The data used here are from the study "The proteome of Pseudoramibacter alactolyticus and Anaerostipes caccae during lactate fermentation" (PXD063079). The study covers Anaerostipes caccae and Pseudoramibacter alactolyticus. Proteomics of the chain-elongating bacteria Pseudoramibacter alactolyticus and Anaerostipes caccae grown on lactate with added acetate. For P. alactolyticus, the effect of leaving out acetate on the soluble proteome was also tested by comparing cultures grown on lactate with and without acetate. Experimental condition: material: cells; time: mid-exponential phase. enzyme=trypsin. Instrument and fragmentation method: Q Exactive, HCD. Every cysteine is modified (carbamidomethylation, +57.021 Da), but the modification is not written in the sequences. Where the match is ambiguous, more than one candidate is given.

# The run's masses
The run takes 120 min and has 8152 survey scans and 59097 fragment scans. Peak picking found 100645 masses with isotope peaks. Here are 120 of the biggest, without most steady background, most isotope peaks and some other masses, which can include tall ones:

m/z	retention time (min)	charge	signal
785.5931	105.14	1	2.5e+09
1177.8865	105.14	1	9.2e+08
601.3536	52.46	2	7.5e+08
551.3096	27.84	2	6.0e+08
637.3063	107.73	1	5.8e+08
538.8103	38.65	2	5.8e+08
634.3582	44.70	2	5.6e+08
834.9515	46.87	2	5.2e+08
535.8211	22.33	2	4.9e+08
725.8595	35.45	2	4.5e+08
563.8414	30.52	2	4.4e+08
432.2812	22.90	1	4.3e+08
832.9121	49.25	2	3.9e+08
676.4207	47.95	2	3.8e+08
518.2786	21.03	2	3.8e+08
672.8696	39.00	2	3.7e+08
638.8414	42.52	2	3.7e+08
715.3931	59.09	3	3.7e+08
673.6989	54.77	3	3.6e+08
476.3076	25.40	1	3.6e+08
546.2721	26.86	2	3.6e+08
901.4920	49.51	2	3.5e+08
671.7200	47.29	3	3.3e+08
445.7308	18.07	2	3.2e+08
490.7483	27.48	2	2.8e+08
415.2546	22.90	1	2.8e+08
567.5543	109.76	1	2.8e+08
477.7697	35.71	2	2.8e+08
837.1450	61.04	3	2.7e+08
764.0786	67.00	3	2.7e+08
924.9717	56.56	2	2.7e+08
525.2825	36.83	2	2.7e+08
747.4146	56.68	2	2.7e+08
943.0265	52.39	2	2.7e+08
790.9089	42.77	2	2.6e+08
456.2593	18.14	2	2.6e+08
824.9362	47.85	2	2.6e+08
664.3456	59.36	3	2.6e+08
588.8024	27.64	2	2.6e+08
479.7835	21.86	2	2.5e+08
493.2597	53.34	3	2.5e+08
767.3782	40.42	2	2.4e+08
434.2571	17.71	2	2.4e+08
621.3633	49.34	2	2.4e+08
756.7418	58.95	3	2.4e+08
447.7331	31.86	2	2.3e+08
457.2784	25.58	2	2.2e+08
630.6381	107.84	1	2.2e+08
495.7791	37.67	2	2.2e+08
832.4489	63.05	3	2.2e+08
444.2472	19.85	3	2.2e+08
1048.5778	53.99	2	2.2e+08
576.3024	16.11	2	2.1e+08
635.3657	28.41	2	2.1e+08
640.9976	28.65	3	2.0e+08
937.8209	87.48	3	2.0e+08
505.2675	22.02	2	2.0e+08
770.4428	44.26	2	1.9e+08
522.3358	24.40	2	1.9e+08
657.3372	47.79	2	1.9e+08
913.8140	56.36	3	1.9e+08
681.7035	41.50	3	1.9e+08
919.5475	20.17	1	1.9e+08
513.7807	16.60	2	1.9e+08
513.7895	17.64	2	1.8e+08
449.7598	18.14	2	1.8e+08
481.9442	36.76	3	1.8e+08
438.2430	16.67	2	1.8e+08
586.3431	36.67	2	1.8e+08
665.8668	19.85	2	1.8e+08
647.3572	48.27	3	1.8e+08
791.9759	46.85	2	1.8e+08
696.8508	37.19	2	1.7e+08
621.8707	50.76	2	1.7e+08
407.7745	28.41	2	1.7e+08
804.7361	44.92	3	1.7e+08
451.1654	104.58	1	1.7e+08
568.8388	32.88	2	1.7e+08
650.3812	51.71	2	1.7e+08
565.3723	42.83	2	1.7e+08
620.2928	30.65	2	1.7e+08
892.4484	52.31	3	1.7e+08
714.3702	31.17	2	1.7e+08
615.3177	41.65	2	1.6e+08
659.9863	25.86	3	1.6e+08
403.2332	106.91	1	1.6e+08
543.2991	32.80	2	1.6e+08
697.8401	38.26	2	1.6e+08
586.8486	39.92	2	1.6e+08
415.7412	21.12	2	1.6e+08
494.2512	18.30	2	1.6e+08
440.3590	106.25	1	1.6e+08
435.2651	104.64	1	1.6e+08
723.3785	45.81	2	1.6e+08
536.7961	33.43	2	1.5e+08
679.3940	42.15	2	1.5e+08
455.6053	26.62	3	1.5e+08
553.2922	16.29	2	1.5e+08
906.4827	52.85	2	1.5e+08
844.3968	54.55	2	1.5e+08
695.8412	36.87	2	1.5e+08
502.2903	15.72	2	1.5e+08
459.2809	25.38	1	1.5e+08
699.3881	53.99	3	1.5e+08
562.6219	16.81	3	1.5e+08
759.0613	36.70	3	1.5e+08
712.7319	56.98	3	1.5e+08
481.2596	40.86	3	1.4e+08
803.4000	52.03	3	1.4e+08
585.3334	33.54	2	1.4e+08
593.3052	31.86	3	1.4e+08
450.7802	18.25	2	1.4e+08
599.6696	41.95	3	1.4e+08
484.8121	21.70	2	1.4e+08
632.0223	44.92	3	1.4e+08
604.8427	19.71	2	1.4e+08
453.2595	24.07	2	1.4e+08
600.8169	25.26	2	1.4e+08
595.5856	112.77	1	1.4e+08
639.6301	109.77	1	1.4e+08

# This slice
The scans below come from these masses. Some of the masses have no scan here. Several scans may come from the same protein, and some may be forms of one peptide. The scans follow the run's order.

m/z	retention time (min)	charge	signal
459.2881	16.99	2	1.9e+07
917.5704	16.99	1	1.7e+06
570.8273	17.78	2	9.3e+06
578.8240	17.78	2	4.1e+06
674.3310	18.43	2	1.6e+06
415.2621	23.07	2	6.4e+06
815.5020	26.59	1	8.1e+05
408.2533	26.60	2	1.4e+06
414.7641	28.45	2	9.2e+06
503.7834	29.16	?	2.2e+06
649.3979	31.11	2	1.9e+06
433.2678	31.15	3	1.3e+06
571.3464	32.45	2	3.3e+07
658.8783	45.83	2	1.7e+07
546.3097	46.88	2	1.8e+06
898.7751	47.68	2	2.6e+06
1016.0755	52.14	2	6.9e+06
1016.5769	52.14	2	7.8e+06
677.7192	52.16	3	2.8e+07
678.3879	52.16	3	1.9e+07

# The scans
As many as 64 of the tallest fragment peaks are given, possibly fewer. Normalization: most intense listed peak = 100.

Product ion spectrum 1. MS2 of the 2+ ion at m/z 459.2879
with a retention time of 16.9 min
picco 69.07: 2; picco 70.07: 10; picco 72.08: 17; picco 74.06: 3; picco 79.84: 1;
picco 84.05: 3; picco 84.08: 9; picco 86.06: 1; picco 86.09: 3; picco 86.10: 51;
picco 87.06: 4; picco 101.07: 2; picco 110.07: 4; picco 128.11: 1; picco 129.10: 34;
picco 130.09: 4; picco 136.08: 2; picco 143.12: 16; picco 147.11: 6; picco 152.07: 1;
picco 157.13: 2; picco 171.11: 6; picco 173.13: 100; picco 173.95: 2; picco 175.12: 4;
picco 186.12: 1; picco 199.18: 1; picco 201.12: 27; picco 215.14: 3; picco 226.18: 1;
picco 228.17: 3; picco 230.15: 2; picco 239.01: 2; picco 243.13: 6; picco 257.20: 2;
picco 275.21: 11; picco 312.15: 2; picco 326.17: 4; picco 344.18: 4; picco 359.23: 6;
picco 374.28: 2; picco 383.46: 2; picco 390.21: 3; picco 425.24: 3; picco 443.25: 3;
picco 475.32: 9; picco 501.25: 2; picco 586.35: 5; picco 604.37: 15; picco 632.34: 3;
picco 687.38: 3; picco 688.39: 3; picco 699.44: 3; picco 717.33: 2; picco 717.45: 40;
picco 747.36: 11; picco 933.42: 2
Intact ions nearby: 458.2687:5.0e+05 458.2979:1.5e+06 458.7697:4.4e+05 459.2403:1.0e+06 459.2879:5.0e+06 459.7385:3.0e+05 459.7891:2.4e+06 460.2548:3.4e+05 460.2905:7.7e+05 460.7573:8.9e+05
Best candidate: SIIETVKK (prob. 0.99)
From: Small ribosomal subunit protein uS10 (rpsJ, B0MGT6, Anaerostipes caccae)
Peaks accounted for:
72.08  imm V
74.06  imm T
84.05  imm E-H2O
84.08  imm K-NH3
86.10  imm L/I
129.10  y1-H2O
130.09  y1-NH3
147.11  y1
173.13  a2
201.12  b2
215.14  int. IE-CO
228.17  int. VK
243.13  int. IE
257.20  y2-H2O
275.21  y2
326.17  int. IET-H2O
344.18  int. IET
359.23  y6++
374.28  y3
425.24  b4-H2O
443.25  b4
475.32  y4
586.35  y5-H2O
604.37  y5
699.44  y6-H2O
717.45  y6

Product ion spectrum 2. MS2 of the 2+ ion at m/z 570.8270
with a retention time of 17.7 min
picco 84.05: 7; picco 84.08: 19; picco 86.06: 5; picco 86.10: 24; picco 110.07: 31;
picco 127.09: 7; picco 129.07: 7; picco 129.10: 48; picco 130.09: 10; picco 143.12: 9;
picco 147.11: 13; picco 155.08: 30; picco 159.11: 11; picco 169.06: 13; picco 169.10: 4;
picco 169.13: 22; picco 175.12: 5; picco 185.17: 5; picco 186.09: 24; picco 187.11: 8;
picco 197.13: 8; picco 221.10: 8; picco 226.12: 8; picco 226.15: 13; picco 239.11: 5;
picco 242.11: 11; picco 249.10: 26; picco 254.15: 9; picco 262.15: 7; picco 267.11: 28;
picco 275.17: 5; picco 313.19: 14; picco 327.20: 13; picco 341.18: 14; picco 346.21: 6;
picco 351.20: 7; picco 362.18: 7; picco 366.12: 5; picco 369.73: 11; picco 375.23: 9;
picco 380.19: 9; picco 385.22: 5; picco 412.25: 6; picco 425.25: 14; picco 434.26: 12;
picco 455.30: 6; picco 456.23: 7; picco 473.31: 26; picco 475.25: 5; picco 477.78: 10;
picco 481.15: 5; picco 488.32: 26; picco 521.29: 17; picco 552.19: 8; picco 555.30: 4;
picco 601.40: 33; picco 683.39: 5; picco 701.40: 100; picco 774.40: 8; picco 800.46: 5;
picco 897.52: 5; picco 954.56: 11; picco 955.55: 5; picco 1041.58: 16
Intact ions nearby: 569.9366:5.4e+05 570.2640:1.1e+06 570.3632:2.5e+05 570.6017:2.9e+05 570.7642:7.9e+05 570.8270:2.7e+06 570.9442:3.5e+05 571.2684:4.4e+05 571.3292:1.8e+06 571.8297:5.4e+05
Best candidate: VSGPVPMPTKK (prob. 0.99)
From: Small ribosomal subunit protein uS10 (rpsJ, B0MGT6, Anaerostipes caccae)
Peaks accounted for:
84.08  imm K-NH3
129.10  y1-H2O
130.09  y1-NH3
147.11  y1
159.11  a2
169.10  b2-H2O
187.11  b2
226.12  b3-H2O
242.11  int. SGP
254.15  int. GPV
313.19  a4
327.20  int. PTK
341.18  b4
351.20  y6++
455.30  y4-H2O
473.31  y4
477.78  y9++
521.29  y10++
555.30  int. PMPTK
683.39  y6-H2O
701.40  y6
800.46  y7
897.52  y8
954.56  y9
1041.58  y10

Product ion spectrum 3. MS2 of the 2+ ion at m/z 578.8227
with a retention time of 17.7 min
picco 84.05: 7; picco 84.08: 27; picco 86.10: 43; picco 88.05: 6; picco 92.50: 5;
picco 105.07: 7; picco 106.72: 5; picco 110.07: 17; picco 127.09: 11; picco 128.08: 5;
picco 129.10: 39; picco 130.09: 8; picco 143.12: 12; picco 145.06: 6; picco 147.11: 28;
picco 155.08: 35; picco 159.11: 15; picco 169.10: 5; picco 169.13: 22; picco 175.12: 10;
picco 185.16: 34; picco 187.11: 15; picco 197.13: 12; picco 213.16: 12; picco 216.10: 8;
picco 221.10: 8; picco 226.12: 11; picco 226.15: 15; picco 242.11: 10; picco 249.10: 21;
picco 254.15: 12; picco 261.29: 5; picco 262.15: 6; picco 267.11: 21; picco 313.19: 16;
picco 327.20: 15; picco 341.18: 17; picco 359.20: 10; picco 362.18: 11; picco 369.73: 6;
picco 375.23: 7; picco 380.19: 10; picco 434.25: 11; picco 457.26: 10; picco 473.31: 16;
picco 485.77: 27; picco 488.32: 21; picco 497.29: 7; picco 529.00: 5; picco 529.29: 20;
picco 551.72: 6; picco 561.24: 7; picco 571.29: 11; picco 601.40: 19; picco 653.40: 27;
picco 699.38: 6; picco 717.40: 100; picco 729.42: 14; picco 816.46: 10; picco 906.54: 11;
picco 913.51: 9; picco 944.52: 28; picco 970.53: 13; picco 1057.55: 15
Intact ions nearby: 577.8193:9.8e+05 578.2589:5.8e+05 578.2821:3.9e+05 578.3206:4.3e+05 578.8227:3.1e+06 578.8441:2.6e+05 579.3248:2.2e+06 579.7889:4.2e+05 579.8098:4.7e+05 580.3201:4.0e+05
Compared with scan 2, this peptide measures about 15.99 Da heavier. Recurring here: scan 2's b2, b4, y1 and y4. Moved by the same mass, divided by the ion's charge: scan 2's y6 to 717.40, y6++ to 359.20, y7 to 816.46, y9 to 970.53, y9++ to 485.77.
Best candidate: VSGPVPM(ox)PTKK (prob. 0.99)
From: Small ribosomal subunit protein uS10 (rpsJ, B0MGT6, Anaerostipes caccae)
Peaks accounted for:
84.08  imm K-NH3
129.10  y1-H2O
130.09  y1-NH3
147.11  y1
159.11  a2
169.10  b2-H2O
187.11  b2
226.12  b3-H2O
242.11  int. SGP
254.15  int. GPV
313.19  a4
327.20  y6-CH4SO++
341.18  b4
359.20  y6++
457.26  y8++
473.31  y4
485.77  y9++
497.29  y10-CH4SO++
529.29  y10++
653.40  y6-CH4SO
717.40  y6
816.46  y7
906.54  y9-CH4SO
970.53  y9

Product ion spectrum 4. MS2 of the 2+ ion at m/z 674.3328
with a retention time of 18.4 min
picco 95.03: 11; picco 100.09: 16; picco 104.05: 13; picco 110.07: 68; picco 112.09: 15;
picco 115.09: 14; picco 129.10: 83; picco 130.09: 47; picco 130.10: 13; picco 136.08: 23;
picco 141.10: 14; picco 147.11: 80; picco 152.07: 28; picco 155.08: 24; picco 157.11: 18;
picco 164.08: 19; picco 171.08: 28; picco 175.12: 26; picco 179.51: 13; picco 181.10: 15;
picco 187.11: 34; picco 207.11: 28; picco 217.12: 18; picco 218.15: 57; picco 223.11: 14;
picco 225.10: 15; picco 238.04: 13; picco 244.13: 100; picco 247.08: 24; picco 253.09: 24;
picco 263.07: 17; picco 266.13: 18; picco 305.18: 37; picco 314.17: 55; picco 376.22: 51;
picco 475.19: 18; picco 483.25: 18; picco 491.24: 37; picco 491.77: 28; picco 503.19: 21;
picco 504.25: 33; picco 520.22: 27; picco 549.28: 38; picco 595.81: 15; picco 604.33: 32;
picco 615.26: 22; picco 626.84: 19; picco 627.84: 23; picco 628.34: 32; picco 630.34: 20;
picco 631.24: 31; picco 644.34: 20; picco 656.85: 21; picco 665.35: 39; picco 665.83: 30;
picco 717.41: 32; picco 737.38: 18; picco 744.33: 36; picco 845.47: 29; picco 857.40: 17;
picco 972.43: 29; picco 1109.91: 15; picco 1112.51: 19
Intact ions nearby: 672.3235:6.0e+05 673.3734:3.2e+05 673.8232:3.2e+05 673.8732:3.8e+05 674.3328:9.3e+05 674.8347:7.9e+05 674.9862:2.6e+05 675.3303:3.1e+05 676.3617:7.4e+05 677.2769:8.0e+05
Best candidate: not identified

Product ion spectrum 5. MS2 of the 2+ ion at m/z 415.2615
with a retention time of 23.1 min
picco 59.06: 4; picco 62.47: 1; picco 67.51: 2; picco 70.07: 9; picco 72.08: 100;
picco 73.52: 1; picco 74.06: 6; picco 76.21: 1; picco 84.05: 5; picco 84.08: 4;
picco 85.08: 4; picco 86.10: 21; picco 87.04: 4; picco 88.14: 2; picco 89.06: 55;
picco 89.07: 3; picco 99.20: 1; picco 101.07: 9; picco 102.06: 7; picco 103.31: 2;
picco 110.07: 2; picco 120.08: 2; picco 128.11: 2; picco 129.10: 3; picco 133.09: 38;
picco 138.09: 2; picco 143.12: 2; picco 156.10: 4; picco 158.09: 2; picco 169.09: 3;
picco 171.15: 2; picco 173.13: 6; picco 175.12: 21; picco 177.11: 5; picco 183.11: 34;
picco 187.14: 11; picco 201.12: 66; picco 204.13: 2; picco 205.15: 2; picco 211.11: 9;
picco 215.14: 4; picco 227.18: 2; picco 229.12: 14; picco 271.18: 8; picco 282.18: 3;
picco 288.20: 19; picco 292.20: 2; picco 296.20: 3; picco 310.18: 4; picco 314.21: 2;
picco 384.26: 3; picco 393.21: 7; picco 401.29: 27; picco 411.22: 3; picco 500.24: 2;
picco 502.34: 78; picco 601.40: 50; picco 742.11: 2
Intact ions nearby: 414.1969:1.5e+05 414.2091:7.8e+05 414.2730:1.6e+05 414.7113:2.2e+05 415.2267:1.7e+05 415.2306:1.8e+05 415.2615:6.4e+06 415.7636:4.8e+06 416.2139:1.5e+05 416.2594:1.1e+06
Best candidate: EVVTIIR (prob. 0.65); alternatively EVVTILR (prob. 0.30)
The sequence fits with Ile and with Leu.
From: Small ribosomal subunit protein uS10 (rpsJ, B0MGT6, Anaerostipes caccae)
Peaks accounted for (top candidate):
72.08  imm V
74.06  imm T
84.05  imm E-H2O
86.10  imm L/I
102.06  a1
158.09  y1-NH3
175.12  y1
187.14  int. TI-CO
201.12  a2
211.11  b2-H2O
215.14  int. TI
227.18  int. II
229.12  b2
271.18  y2-NH3
288.20  y2
292.20  y5-H2O++
296.20  int. VTI-H2O
310.18  b3-H2O
314.21  int. VTI
384.26  y3-NH3
401.29  y3
411.22  b4-H2O
502.34  y4
601.40  y5

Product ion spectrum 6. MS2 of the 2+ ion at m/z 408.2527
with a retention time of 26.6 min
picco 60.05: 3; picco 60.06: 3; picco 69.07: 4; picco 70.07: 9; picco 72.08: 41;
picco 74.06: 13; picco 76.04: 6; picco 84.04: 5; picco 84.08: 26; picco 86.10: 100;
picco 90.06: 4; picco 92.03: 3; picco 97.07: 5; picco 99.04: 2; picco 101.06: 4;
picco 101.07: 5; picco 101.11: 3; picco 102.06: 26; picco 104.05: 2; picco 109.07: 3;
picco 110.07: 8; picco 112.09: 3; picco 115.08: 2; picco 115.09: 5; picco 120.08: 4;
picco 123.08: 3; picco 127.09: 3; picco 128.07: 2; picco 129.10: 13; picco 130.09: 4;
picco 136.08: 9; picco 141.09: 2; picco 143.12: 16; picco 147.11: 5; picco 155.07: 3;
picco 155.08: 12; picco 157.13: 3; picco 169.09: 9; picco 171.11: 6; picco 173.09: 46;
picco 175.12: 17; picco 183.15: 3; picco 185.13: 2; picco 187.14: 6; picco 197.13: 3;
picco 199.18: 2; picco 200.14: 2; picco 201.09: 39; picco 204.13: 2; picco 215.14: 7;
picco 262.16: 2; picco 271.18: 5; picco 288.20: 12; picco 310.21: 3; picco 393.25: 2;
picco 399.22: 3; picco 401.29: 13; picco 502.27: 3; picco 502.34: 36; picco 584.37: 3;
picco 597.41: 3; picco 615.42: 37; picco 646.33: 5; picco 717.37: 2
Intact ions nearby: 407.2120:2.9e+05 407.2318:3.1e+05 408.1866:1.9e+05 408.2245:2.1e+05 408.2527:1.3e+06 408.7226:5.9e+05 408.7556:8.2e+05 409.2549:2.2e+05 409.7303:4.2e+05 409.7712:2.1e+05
Best candidate: AELTILR (prob. 0.98)
From: Transcription antitermination protein NusB (nusB, B0MDS2, Anaerostipes caccae)
Peaks accounted for:
74.06  imm T
84.04  imm E-H2O
86.10  imm L/I
102.06  imm E
112.09  imm R-NH3
173.09  a2
175.12  y1
187.14  int. LT-CO
197.13  int. LT-H2O
201.09  b2
215.14  int. LT
271.18  y2-NH3
288.20  y2
401.29  y3
502.34  y4
597.41  y5-H2O
615.42  y5

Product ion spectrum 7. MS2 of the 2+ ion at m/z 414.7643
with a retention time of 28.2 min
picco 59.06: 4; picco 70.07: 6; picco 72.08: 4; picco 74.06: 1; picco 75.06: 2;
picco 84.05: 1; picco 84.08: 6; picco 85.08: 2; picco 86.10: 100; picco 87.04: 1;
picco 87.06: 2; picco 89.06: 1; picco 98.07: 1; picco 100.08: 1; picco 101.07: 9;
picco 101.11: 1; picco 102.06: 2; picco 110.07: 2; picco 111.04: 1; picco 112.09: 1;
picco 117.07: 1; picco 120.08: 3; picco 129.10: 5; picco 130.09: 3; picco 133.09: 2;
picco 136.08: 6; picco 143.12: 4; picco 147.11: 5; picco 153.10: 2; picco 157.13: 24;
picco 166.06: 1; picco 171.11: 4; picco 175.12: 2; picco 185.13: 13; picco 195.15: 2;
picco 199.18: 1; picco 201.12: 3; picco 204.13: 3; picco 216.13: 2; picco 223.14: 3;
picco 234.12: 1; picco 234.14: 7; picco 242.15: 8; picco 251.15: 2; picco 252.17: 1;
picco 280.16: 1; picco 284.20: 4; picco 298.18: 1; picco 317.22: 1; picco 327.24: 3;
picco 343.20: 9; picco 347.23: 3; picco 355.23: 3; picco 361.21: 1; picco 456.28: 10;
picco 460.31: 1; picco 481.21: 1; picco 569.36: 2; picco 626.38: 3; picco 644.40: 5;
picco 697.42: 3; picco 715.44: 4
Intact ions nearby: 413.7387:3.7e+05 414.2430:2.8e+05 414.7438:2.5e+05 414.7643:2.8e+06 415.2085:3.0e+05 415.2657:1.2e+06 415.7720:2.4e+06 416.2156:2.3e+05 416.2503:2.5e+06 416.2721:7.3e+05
Best candidate: IPIGTLSK (prob. 0.25); alternatively VAAIVDIK (prob. 0.10)
More than one sequence is compatible with the scan.
Peaks accounted for (top candidate):
70.07  imm P
74.06  imm T
84.08  imm K-NH3
86.10  imm L/I
101.11  imm K
129.10  y1-H2O
130.09  y1-NH3
143.12  int. IG-CO
147.11  y1
171.11  int. IG
201.12  int. LS
216.13  y2-H2O
234.14  y2
347.23  y3
697.42  y7-H2O
715.44  y7

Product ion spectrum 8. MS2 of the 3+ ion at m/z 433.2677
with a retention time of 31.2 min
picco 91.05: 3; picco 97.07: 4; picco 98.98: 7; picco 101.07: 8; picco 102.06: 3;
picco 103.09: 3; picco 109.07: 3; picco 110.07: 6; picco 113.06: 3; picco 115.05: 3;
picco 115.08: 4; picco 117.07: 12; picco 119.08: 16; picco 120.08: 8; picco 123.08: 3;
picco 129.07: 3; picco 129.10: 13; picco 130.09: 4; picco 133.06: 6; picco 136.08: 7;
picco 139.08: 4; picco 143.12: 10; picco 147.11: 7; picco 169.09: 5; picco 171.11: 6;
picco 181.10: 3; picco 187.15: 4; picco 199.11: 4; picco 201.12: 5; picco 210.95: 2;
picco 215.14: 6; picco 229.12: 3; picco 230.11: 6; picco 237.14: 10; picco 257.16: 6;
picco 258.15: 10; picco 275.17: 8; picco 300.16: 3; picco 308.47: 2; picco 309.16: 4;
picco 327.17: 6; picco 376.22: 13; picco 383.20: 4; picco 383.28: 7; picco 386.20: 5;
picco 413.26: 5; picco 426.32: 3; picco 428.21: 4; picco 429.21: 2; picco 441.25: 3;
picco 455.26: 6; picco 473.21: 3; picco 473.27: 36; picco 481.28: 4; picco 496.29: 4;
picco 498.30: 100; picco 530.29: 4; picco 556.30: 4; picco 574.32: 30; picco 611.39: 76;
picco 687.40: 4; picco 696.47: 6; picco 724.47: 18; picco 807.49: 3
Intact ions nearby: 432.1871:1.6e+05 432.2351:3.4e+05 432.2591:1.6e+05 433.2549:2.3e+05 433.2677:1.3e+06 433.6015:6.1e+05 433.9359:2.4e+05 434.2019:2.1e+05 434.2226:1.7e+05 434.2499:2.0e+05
Best candidate: RLIDIITPTQK (prob. 0.99)
From: Small ribosomal subunit protein uS10 (rpsJ, B0MGT6, Anaerostipes caccae)
Peaks accounted for:
101.07  imm Q
129.10  y1-H2O
130.09  y1-NH3
147.11  y1
171.11  int. TP-CO
181.10  int. TP-H2O
187.15  int. IT-CO
199.11  int. TP
215.14  int. IT
230.11  int. TQ
237.14  y4++
257.16  y2-H2O
258.15  y2-NH3
275.17  y2
300.16  int. TPT
309.16  int. PTQ-H2O
327.17  int. PTQ
376.22  y3
383.28  b3
413.26  b7++
428.21  int. TPTQ
455.26  y4-H2O
473.27  y4
481.28  b4-NH3
498.30  b4
556.30  y5-H2O
574.32  y5
611.39  b5
687.40  y6
724.47  b6

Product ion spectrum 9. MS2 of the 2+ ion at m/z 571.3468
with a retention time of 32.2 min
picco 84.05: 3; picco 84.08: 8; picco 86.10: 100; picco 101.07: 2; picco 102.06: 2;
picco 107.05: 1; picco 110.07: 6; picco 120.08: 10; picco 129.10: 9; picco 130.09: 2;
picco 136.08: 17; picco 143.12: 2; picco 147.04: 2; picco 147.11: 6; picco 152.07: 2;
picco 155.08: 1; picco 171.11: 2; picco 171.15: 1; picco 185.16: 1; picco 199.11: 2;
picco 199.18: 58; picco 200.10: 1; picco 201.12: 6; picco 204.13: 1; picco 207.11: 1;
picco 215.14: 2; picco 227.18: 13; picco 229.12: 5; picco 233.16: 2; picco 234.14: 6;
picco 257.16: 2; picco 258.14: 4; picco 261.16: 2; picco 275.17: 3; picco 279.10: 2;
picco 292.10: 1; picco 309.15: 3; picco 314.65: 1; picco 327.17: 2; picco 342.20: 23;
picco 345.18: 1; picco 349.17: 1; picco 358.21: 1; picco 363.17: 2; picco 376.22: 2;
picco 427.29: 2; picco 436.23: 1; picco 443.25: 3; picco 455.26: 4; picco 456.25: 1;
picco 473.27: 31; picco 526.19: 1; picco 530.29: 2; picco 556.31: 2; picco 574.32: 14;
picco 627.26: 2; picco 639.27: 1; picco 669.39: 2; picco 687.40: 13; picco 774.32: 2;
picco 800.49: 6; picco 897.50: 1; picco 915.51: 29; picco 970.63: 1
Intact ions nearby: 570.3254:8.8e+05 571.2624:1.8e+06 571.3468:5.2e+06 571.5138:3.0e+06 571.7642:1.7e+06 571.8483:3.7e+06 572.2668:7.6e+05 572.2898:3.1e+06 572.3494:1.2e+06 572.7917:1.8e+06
Relative to scan 8, the neutral mass is about 156.10 Da lighter. Shared peaks include scan 8's y1, y2, y3, y4, y5 and y6. Shifted by that mass: scan 8's b3 to 227.18 (b2 here), b4 to 342.20 (b3 here).
Best candidate: LIDIITPTQK (prob. 0.99)
From: Small ribosomal subunit protein uS10 (rpsJ, B0MGT6, Anaerostipes caccae)
Peaks accounted for:
84.05  imm Q-NH3
84.08  imm K-NH3
86.10  imm L/I
101.07  imm Q
129.10  y1-H2O
130.09  y1-NH3
147.11  y1
171.11  int. TP-CO
199.11  int. TP
199.18  a2
201.12  int. ID-CO
215.14  int. IT
227.18  b2
229.12  int. ID
257.16  y2-H2O
258.14  y2-NH3
275.17  y2
309.15  int. PTQ-H2O
327.17  int. PTQ
342.20  b3
358.21  y3-H2O
376.22  y3
443.25  int. DIIT
455.26  y4-H2O
456.25  y4-NH3
473.27  y4
556.31  y5-H2O
574.32  y5
669.39  y6-H2O
687.40  y6
800.49  y7
897.50  y8-H2O
915.51  y8

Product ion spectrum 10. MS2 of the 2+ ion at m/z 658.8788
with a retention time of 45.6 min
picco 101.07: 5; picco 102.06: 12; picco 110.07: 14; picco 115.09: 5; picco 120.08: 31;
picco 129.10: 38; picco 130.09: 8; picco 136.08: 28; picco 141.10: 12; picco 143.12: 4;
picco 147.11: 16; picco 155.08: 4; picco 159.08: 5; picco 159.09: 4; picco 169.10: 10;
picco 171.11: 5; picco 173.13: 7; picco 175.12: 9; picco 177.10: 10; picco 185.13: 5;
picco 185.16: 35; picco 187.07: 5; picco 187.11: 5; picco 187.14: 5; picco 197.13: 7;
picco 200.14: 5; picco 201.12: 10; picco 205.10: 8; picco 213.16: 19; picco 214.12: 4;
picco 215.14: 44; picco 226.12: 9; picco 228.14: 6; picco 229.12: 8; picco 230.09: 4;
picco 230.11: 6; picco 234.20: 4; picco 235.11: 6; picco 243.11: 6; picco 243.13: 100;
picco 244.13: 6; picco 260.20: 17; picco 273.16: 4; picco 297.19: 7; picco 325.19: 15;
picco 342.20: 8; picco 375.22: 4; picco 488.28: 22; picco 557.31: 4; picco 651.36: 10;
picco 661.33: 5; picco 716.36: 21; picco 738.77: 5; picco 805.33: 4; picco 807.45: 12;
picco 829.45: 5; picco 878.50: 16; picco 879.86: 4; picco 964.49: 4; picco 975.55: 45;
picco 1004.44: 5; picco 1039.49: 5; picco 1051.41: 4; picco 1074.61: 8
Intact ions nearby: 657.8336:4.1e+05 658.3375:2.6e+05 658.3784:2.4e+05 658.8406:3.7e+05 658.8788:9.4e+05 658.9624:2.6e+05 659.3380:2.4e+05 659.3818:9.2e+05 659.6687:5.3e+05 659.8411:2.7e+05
Best candidate: LEVPAGVYIDIK (prob. 0.99)
From: Small ribosomal subunit protein uS10 (rpsJ, B0MGT6, Anaerostipes caccae)
Peaks accounted for:
102.06  imm E
129.10  y1-H2O
130.09  y1-NH3
136.08  imm Y
141.10  int. PA-CO
147.11  y1
169.10  int. PA
197.13  int. VP
201.12  int. EV-CO
215.14  a2
226.12  int. PAG
228.14  int. AGV
229.12  int. EV
243.13  b2
260.20  y2
325.19  int. VPAG
342.20  b3
375.22  y3
488.28  y9++
807.45  y7
829.45  b8
878.50  y8
975.55  y9
1074.61  y10

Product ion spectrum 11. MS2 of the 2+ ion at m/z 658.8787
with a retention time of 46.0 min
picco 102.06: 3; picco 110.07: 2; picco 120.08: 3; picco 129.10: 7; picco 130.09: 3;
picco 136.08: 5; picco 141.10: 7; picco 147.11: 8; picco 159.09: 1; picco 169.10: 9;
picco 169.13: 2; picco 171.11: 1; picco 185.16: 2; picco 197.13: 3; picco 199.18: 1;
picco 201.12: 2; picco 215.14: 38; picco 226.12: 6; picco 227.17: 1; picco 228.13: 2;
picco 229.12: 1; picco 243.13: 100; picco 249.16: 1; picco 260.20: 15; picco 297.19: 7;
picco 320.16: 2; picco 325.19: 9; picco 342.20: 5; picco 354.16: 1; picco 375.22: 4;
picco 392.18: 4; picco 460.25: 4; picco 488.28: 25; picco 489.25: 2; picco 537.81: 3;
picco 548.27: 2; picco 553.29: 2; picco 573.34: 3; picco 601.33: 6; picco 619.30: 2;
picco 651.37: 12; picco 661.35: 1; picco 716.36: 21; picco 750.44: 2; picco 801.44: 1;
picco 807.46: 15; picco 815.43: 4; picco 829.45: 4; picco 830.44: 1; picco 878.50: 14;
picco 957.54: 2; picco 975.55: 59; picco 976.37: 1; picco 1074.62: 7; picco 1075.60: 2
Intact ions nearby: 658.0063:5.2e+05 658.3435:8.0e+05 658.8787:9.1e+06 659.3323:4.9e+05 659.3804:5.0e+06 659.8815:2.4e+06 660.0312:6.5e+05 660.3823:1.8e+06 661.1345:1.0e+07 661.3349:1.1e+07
Same precursor as scan 10 and at about the same time. The peaks in common include that scan's y1, y2, y3, y7, y8, y9, y9++ and y10.
Best candidate: LEVPAGVYIDIK (prob. 0.99)
From: Small ribosomal subunit protein uS10 (rpsJ, B0MGT6, Anaerostipes caccae)
Peaks accounted for:
102.06  imm E
129.10  y1-H2O
130.09  y1-NH3
136.08  imm Y
141.10  int. PA-CO
147.11  y1
169.10  int. PA
169.13  int. VP-CO
197.13  int. VP
201.12  int. EV-CO
215.14  a2
226.12  int. PAG
228.13  int. AGV
229.12  int. EV
243.13  b2
260.20  y2
320.16  int. GVY
325.19  int. VPAG
342.20  b3
375.22  y3
488.28  y9++
537.81  y10++
601.33  int. PAGVYI
651.37  y5
750.44  y6
807.46  y7
829.45  b8
878.50  y8
957.54  y9-H2O
975.55  y9
1074.62  y10

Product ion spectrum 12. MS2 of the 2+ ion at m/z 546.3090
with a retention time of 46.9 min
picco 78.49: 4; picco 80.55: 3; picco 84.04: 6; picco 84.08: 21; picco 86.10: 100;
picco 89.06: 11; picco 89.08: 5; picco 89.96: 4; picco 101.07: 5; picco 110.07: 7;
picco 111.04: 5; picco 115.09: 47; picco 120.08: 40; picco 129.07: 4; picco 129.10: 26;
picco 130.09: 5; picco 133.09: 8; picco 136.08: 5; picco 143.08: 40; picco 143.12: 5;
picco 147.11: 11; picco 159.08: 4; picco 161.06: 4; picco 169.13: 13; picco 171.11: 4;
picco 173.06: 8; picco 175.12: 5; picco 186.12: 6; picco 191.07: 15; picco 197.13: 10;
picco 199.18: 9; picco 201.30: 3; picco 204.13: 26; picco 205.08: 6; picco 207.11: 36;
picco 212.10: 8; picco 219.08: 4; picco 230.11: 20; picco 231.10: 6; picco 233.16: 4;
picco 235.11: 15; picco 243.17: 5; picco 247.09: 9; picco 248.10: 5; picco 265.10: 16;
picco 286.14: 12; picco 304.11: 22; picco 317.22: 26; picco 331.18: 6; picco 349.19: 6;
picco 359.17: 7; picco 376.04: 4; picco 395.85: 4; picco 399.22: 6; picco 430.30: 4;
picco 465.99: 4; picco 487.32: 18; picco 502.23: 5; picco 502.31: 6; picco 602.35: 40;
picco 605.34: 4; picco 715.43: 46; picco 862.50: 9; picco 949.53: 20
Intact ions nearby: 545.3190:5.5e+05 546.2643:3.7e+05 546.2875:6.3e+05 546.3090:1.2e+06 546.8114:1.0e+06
Best candidate: AASFIN(deam)GILGK (prob. 0.99)
From: Transcription antitermination protein NusB (nusB, B0MDS2, Anaerostipes caccae)
Peaks accounted for:
84.08  imm K-NH3
86.10  imm L/I
115.09  a2
120.08  imm F
129.10  y1-H2O
130.09  y1-NH3
143.08  b2
143.12  int. GI-CO
147.11  y1
159.08  int. AS
171.11  int. GI
173.06  int. N(deam)G
186.12  y2-H2O
204.13  y2
207.11  int. SF-CO
212.10  b3-H2O
230.11  b3
235.11  int. SF
286.14  int. IN(deam)G
317.22  y3
359.17  b4-H2O
399.22  int. IN(deam)GI
430.30  y4
487.32  y5
602.35  y6
715.43  y7
862.50  y8
949.53  y9

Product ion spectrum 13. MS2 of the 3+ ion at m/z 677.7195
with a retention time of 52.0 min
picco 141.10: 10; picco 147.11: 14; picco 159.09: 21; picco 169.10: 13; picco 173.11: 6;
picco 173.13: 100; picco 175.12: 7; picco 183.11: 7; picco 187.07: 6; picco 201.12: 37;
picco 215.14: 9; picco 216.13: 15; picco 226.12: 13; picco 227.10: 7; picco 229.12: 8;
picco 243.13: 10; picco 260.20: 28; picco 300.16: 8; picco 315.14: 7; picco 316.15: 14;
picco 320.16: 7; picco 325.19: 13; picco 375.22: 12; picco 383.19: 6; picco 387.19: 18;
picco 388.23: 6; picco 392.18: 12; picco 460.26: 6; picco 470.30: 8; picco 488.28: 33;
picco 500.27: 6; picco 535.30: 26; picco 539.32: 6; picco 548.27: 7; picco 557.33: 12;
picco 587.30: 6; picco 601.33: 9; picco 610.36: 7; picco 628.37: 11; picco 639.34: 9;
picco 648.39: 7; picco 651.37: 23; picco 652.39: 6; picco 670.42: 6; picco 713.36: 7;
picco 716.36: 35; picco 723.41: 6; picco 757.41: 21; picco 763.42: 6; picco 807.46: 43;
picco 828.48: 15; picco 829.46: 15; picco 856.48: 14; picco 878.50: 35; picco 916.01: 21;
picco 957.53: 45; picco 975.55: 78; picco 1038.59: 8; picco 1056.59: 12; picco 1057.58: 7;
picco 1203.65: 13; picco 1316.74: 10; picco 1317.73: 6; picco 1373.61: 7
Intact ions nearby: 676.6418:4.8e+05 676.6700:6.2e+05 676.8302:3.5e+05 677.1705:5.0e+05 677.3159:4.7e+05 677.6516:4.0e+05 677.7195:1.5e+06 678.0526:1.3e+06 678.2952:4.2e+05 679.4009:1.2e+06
Relative to scan 10, the neutral mass is about 714.39 Da heavier. Shared peaks include scan 10's y1, y2, y3, y7, y8, y9 and y9++. Moved by the same mass: scan 10's b2 to 957.53 (b9 here), b3 to 1056.59 (b10 here).
Best candidate: TVDALSKLEVPAGVYIDIK (prob. 0.99)
From: Small ribosomal subunit protein uS10 (rpsJ, B0MGT6, Anaerostipes caccae)
Peaks accounted for:
141.10  int. PA-CO
147.11  y1
169.10  int. PA
173.13  a2
183.11  b2-H2O
187.07  int. DA
201.12  b2
215.14  int. LE-CO
216.13  int. SK
226.12  int. PAG
229.12  int. EV
243.13  int. LE
260.20  y2
300.16  int. DAL
316.15  b3
320.16  int. GVY
325.19  int. VPAG
375.22  y3
387.19  b4
392.18  int. YID
470.30  y4-H2O
488.28  y9++
500.27  b5
587.30  b6
651.37  y5
763.42  b15-H2O++
807.46  y7
828.48  b8
878.50  y8
916.01  y17++
957.53  b9
975.55  y9
1038.59  b10-H2O
1056.59  b10
1203.65  y11
1316.74  y12

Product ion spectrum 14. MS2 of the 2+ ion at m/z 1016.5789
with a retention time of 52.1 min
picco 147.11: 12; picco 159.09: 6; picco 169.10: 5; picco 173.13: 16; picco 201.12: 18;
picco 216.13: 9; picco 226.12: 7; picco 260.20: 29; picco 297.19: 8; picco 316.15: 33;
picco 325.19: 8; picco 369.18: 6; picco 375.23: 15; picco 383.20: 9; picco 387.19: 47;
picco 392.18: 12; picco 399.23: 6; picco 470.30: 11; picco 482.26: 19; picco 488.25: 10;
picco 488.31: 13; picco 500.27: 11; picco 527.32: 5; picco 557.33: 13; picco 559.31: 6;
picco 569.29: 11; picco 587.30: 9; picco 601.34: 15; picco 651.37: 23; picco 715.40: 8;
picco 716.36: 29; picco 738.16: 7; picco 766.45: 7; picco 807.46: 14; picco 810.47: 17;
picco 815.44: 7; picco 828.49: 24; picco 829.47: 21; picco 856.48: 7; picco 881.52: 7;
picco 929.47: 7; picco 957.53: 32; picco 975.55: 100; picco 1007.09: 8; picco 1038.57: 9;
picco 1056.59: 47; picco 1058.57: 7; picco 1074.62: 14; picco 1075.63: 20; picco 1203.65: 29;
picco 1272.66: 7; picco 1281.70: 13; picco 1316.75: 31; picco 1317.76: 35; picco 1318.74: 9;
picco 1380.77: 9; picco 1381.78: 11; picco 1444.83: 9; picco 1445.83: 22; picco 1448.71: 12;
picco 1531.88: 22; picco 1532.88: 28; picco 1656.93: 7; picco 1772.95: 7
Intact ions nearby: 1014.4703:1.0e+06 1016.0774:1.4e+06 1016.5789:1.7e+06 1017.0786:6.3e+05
Best candidate: TVDALSKLEVPAGVYIDIK with an M+1 precursor (prob. 0.99)
From: Small ribosomal subunit protein uS10 (rpsJ, B0MGT6, Anaerostipes caccae)
Peaks accounted for:
147.11  y1
169.10  int. PA
173.13  a2
201.12  b2
216.13  int. SK
226.12  int. PAG
260.20  y2
316.15  b3
325.19  int. VPAG
369.18  b4-H2O
375.23  y3
387.19  b4
392.18  int. YID
399.23  int. VDAL
470.30  y4-H2O
482.26  b5-H2O
488.25  int. PAGVY
488.31  y4
500.27  b5
559.31  a6
569.29  b6-H2O
587.30  b6
601.34  int. PAGVYI
651.37  y5
715.40  b7
766.45  y14++
807.46  y7
810.47  b8-H2O
828.49  b8
957.53  b9
975.55  y9
1038.57  b10-H2O
1056.59  b10
1074.62  y10
1075.63  y10 13C
1203.65  y11
1281.70  b13
1316.75  y12
1317.76  y12 13C
1380.77  b14
1381.78  b14 13C
1444.83  y13
1445.83  y13 13C
1531.88  y14
1532.88  y14 13C
1656.93  b16

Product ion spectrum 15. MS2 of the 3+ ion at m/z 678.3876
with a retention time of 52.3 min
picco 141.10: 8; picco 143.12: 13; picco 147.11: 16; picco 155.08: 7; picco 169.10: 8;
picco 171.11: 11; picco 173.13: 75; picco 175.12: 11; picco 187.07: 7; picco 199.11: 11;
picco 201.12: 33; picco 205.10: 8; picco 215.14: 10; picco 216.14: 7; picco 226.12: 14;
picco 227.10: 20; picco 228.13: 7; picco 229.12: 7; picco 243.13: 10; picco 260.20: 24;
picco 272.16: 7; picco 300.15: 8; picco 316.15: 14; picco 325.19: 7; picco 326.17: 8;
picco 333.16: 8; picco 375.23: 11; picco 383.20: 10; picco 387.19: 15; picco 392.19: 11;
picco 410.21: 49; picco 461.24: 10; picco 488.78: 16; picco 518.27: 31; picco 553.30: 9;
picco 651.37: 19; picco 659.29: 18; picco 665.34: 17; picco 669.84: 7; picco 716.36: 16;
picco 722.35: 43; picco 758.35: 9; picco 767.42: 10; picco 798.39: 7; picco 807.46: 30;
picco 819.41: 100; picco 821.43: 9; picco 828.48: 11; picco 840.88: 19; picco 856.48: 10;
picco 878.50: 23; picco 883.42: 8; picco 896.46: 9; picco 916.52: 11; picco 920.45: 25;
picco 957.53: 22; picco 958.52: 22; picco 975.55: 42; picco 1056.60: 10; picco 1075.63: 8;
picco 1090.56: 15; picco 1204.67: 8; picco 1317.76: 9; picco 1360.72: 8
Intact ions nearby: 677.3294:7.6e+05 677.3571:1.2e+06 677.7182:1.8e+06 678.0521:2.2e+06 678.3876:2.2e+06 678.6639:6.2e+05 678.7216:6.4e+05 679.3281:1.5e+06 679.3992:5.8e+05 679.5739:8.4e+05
Best candidate: TVDALSKLEVPAGVYIDIK with an M+2 precursor (prob. 0.99)
From: Small ribosomal subunit protein uS10 (rpsJ, B0MGT6, Anaerostipes caccae)
Peaks accounted for:
147.11  y1
173.13  a2
201.12  b2
226.12  int. PAG
228.13  int. AGV
260.20  y2
272.16  int. ALS
300.15  int. DAL
316.15  b3
325.19  int. VPAG
326.17  int. EVP
375.23  y3
387.19  b4
651.37  y5
807.46  y7
828.48  b8
878.50  y8
957.53  b9
958.52  y9-NH3
975.55  y9
1056.60  b10

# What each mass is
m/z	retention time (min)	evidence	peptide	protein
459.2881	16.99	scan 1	SIIETVKK	rpsJ
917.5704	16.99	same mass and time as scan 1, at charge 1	SIIETVKK	rpsJ
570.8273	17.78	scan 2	VSGPVPMPTKK	rpsJ
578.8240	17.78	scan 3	VSGPVPM(ox)PTKK	rpsJ
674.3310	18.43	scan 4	unassigned	-
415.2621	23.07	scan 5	EVVTIIR (I or L uncertain)	rpsJ
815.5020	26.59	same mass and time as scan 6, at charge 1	AELTILR	nusB
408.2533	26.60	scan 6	AELTILR	nusB
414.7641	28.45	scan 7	IPIGTLSK (only a guess)	-
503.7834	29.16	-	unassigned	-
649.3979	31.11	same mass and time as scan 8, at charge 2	RLIDIITPTQK	rpsJ
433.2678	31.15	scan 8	RLIDIITPTQK	rpsJ
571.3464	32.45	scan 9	LIDIITPTQK	rpsJ
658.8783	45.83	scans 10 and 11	LEVPAGVYIDIK	rpsJ
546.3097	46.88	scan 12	AASFIN(deam)GILGK	nusB
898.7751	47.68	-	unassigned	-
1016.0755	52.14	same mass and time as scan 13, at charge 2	TVDALSKLEVPAGVYIDIK	rpsJ
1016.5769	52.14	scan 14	TVDALSKLEVPAGVYIDIK with an M+1 precursor	rpsJ
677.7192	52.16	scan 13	TVDALSKLEVPAGVYIDIK	rpsJ
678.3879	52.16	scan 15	TVDALSKLEVPAGVYIDIK with an M+2 precursor	rpsJ

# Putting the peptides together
- Scans 1, 2, 3, 5, 8, 9, 10, 11, 13, 14 and 15: 7 peptides of Small ribosomal subunit protein uS10 (rpsJ, B0MGT6, Anaerostipes caccae). These scans cover residues 19-26, 31-48 and 67-96 of its 100 residues.
- Scans 6 and 12: 2 peptides of Transcription antitermination protein NusB (nusB, B0MDS2, Anaerostipes caccae). These scans cover residues 80-86 and 119-129 of its 131 residues.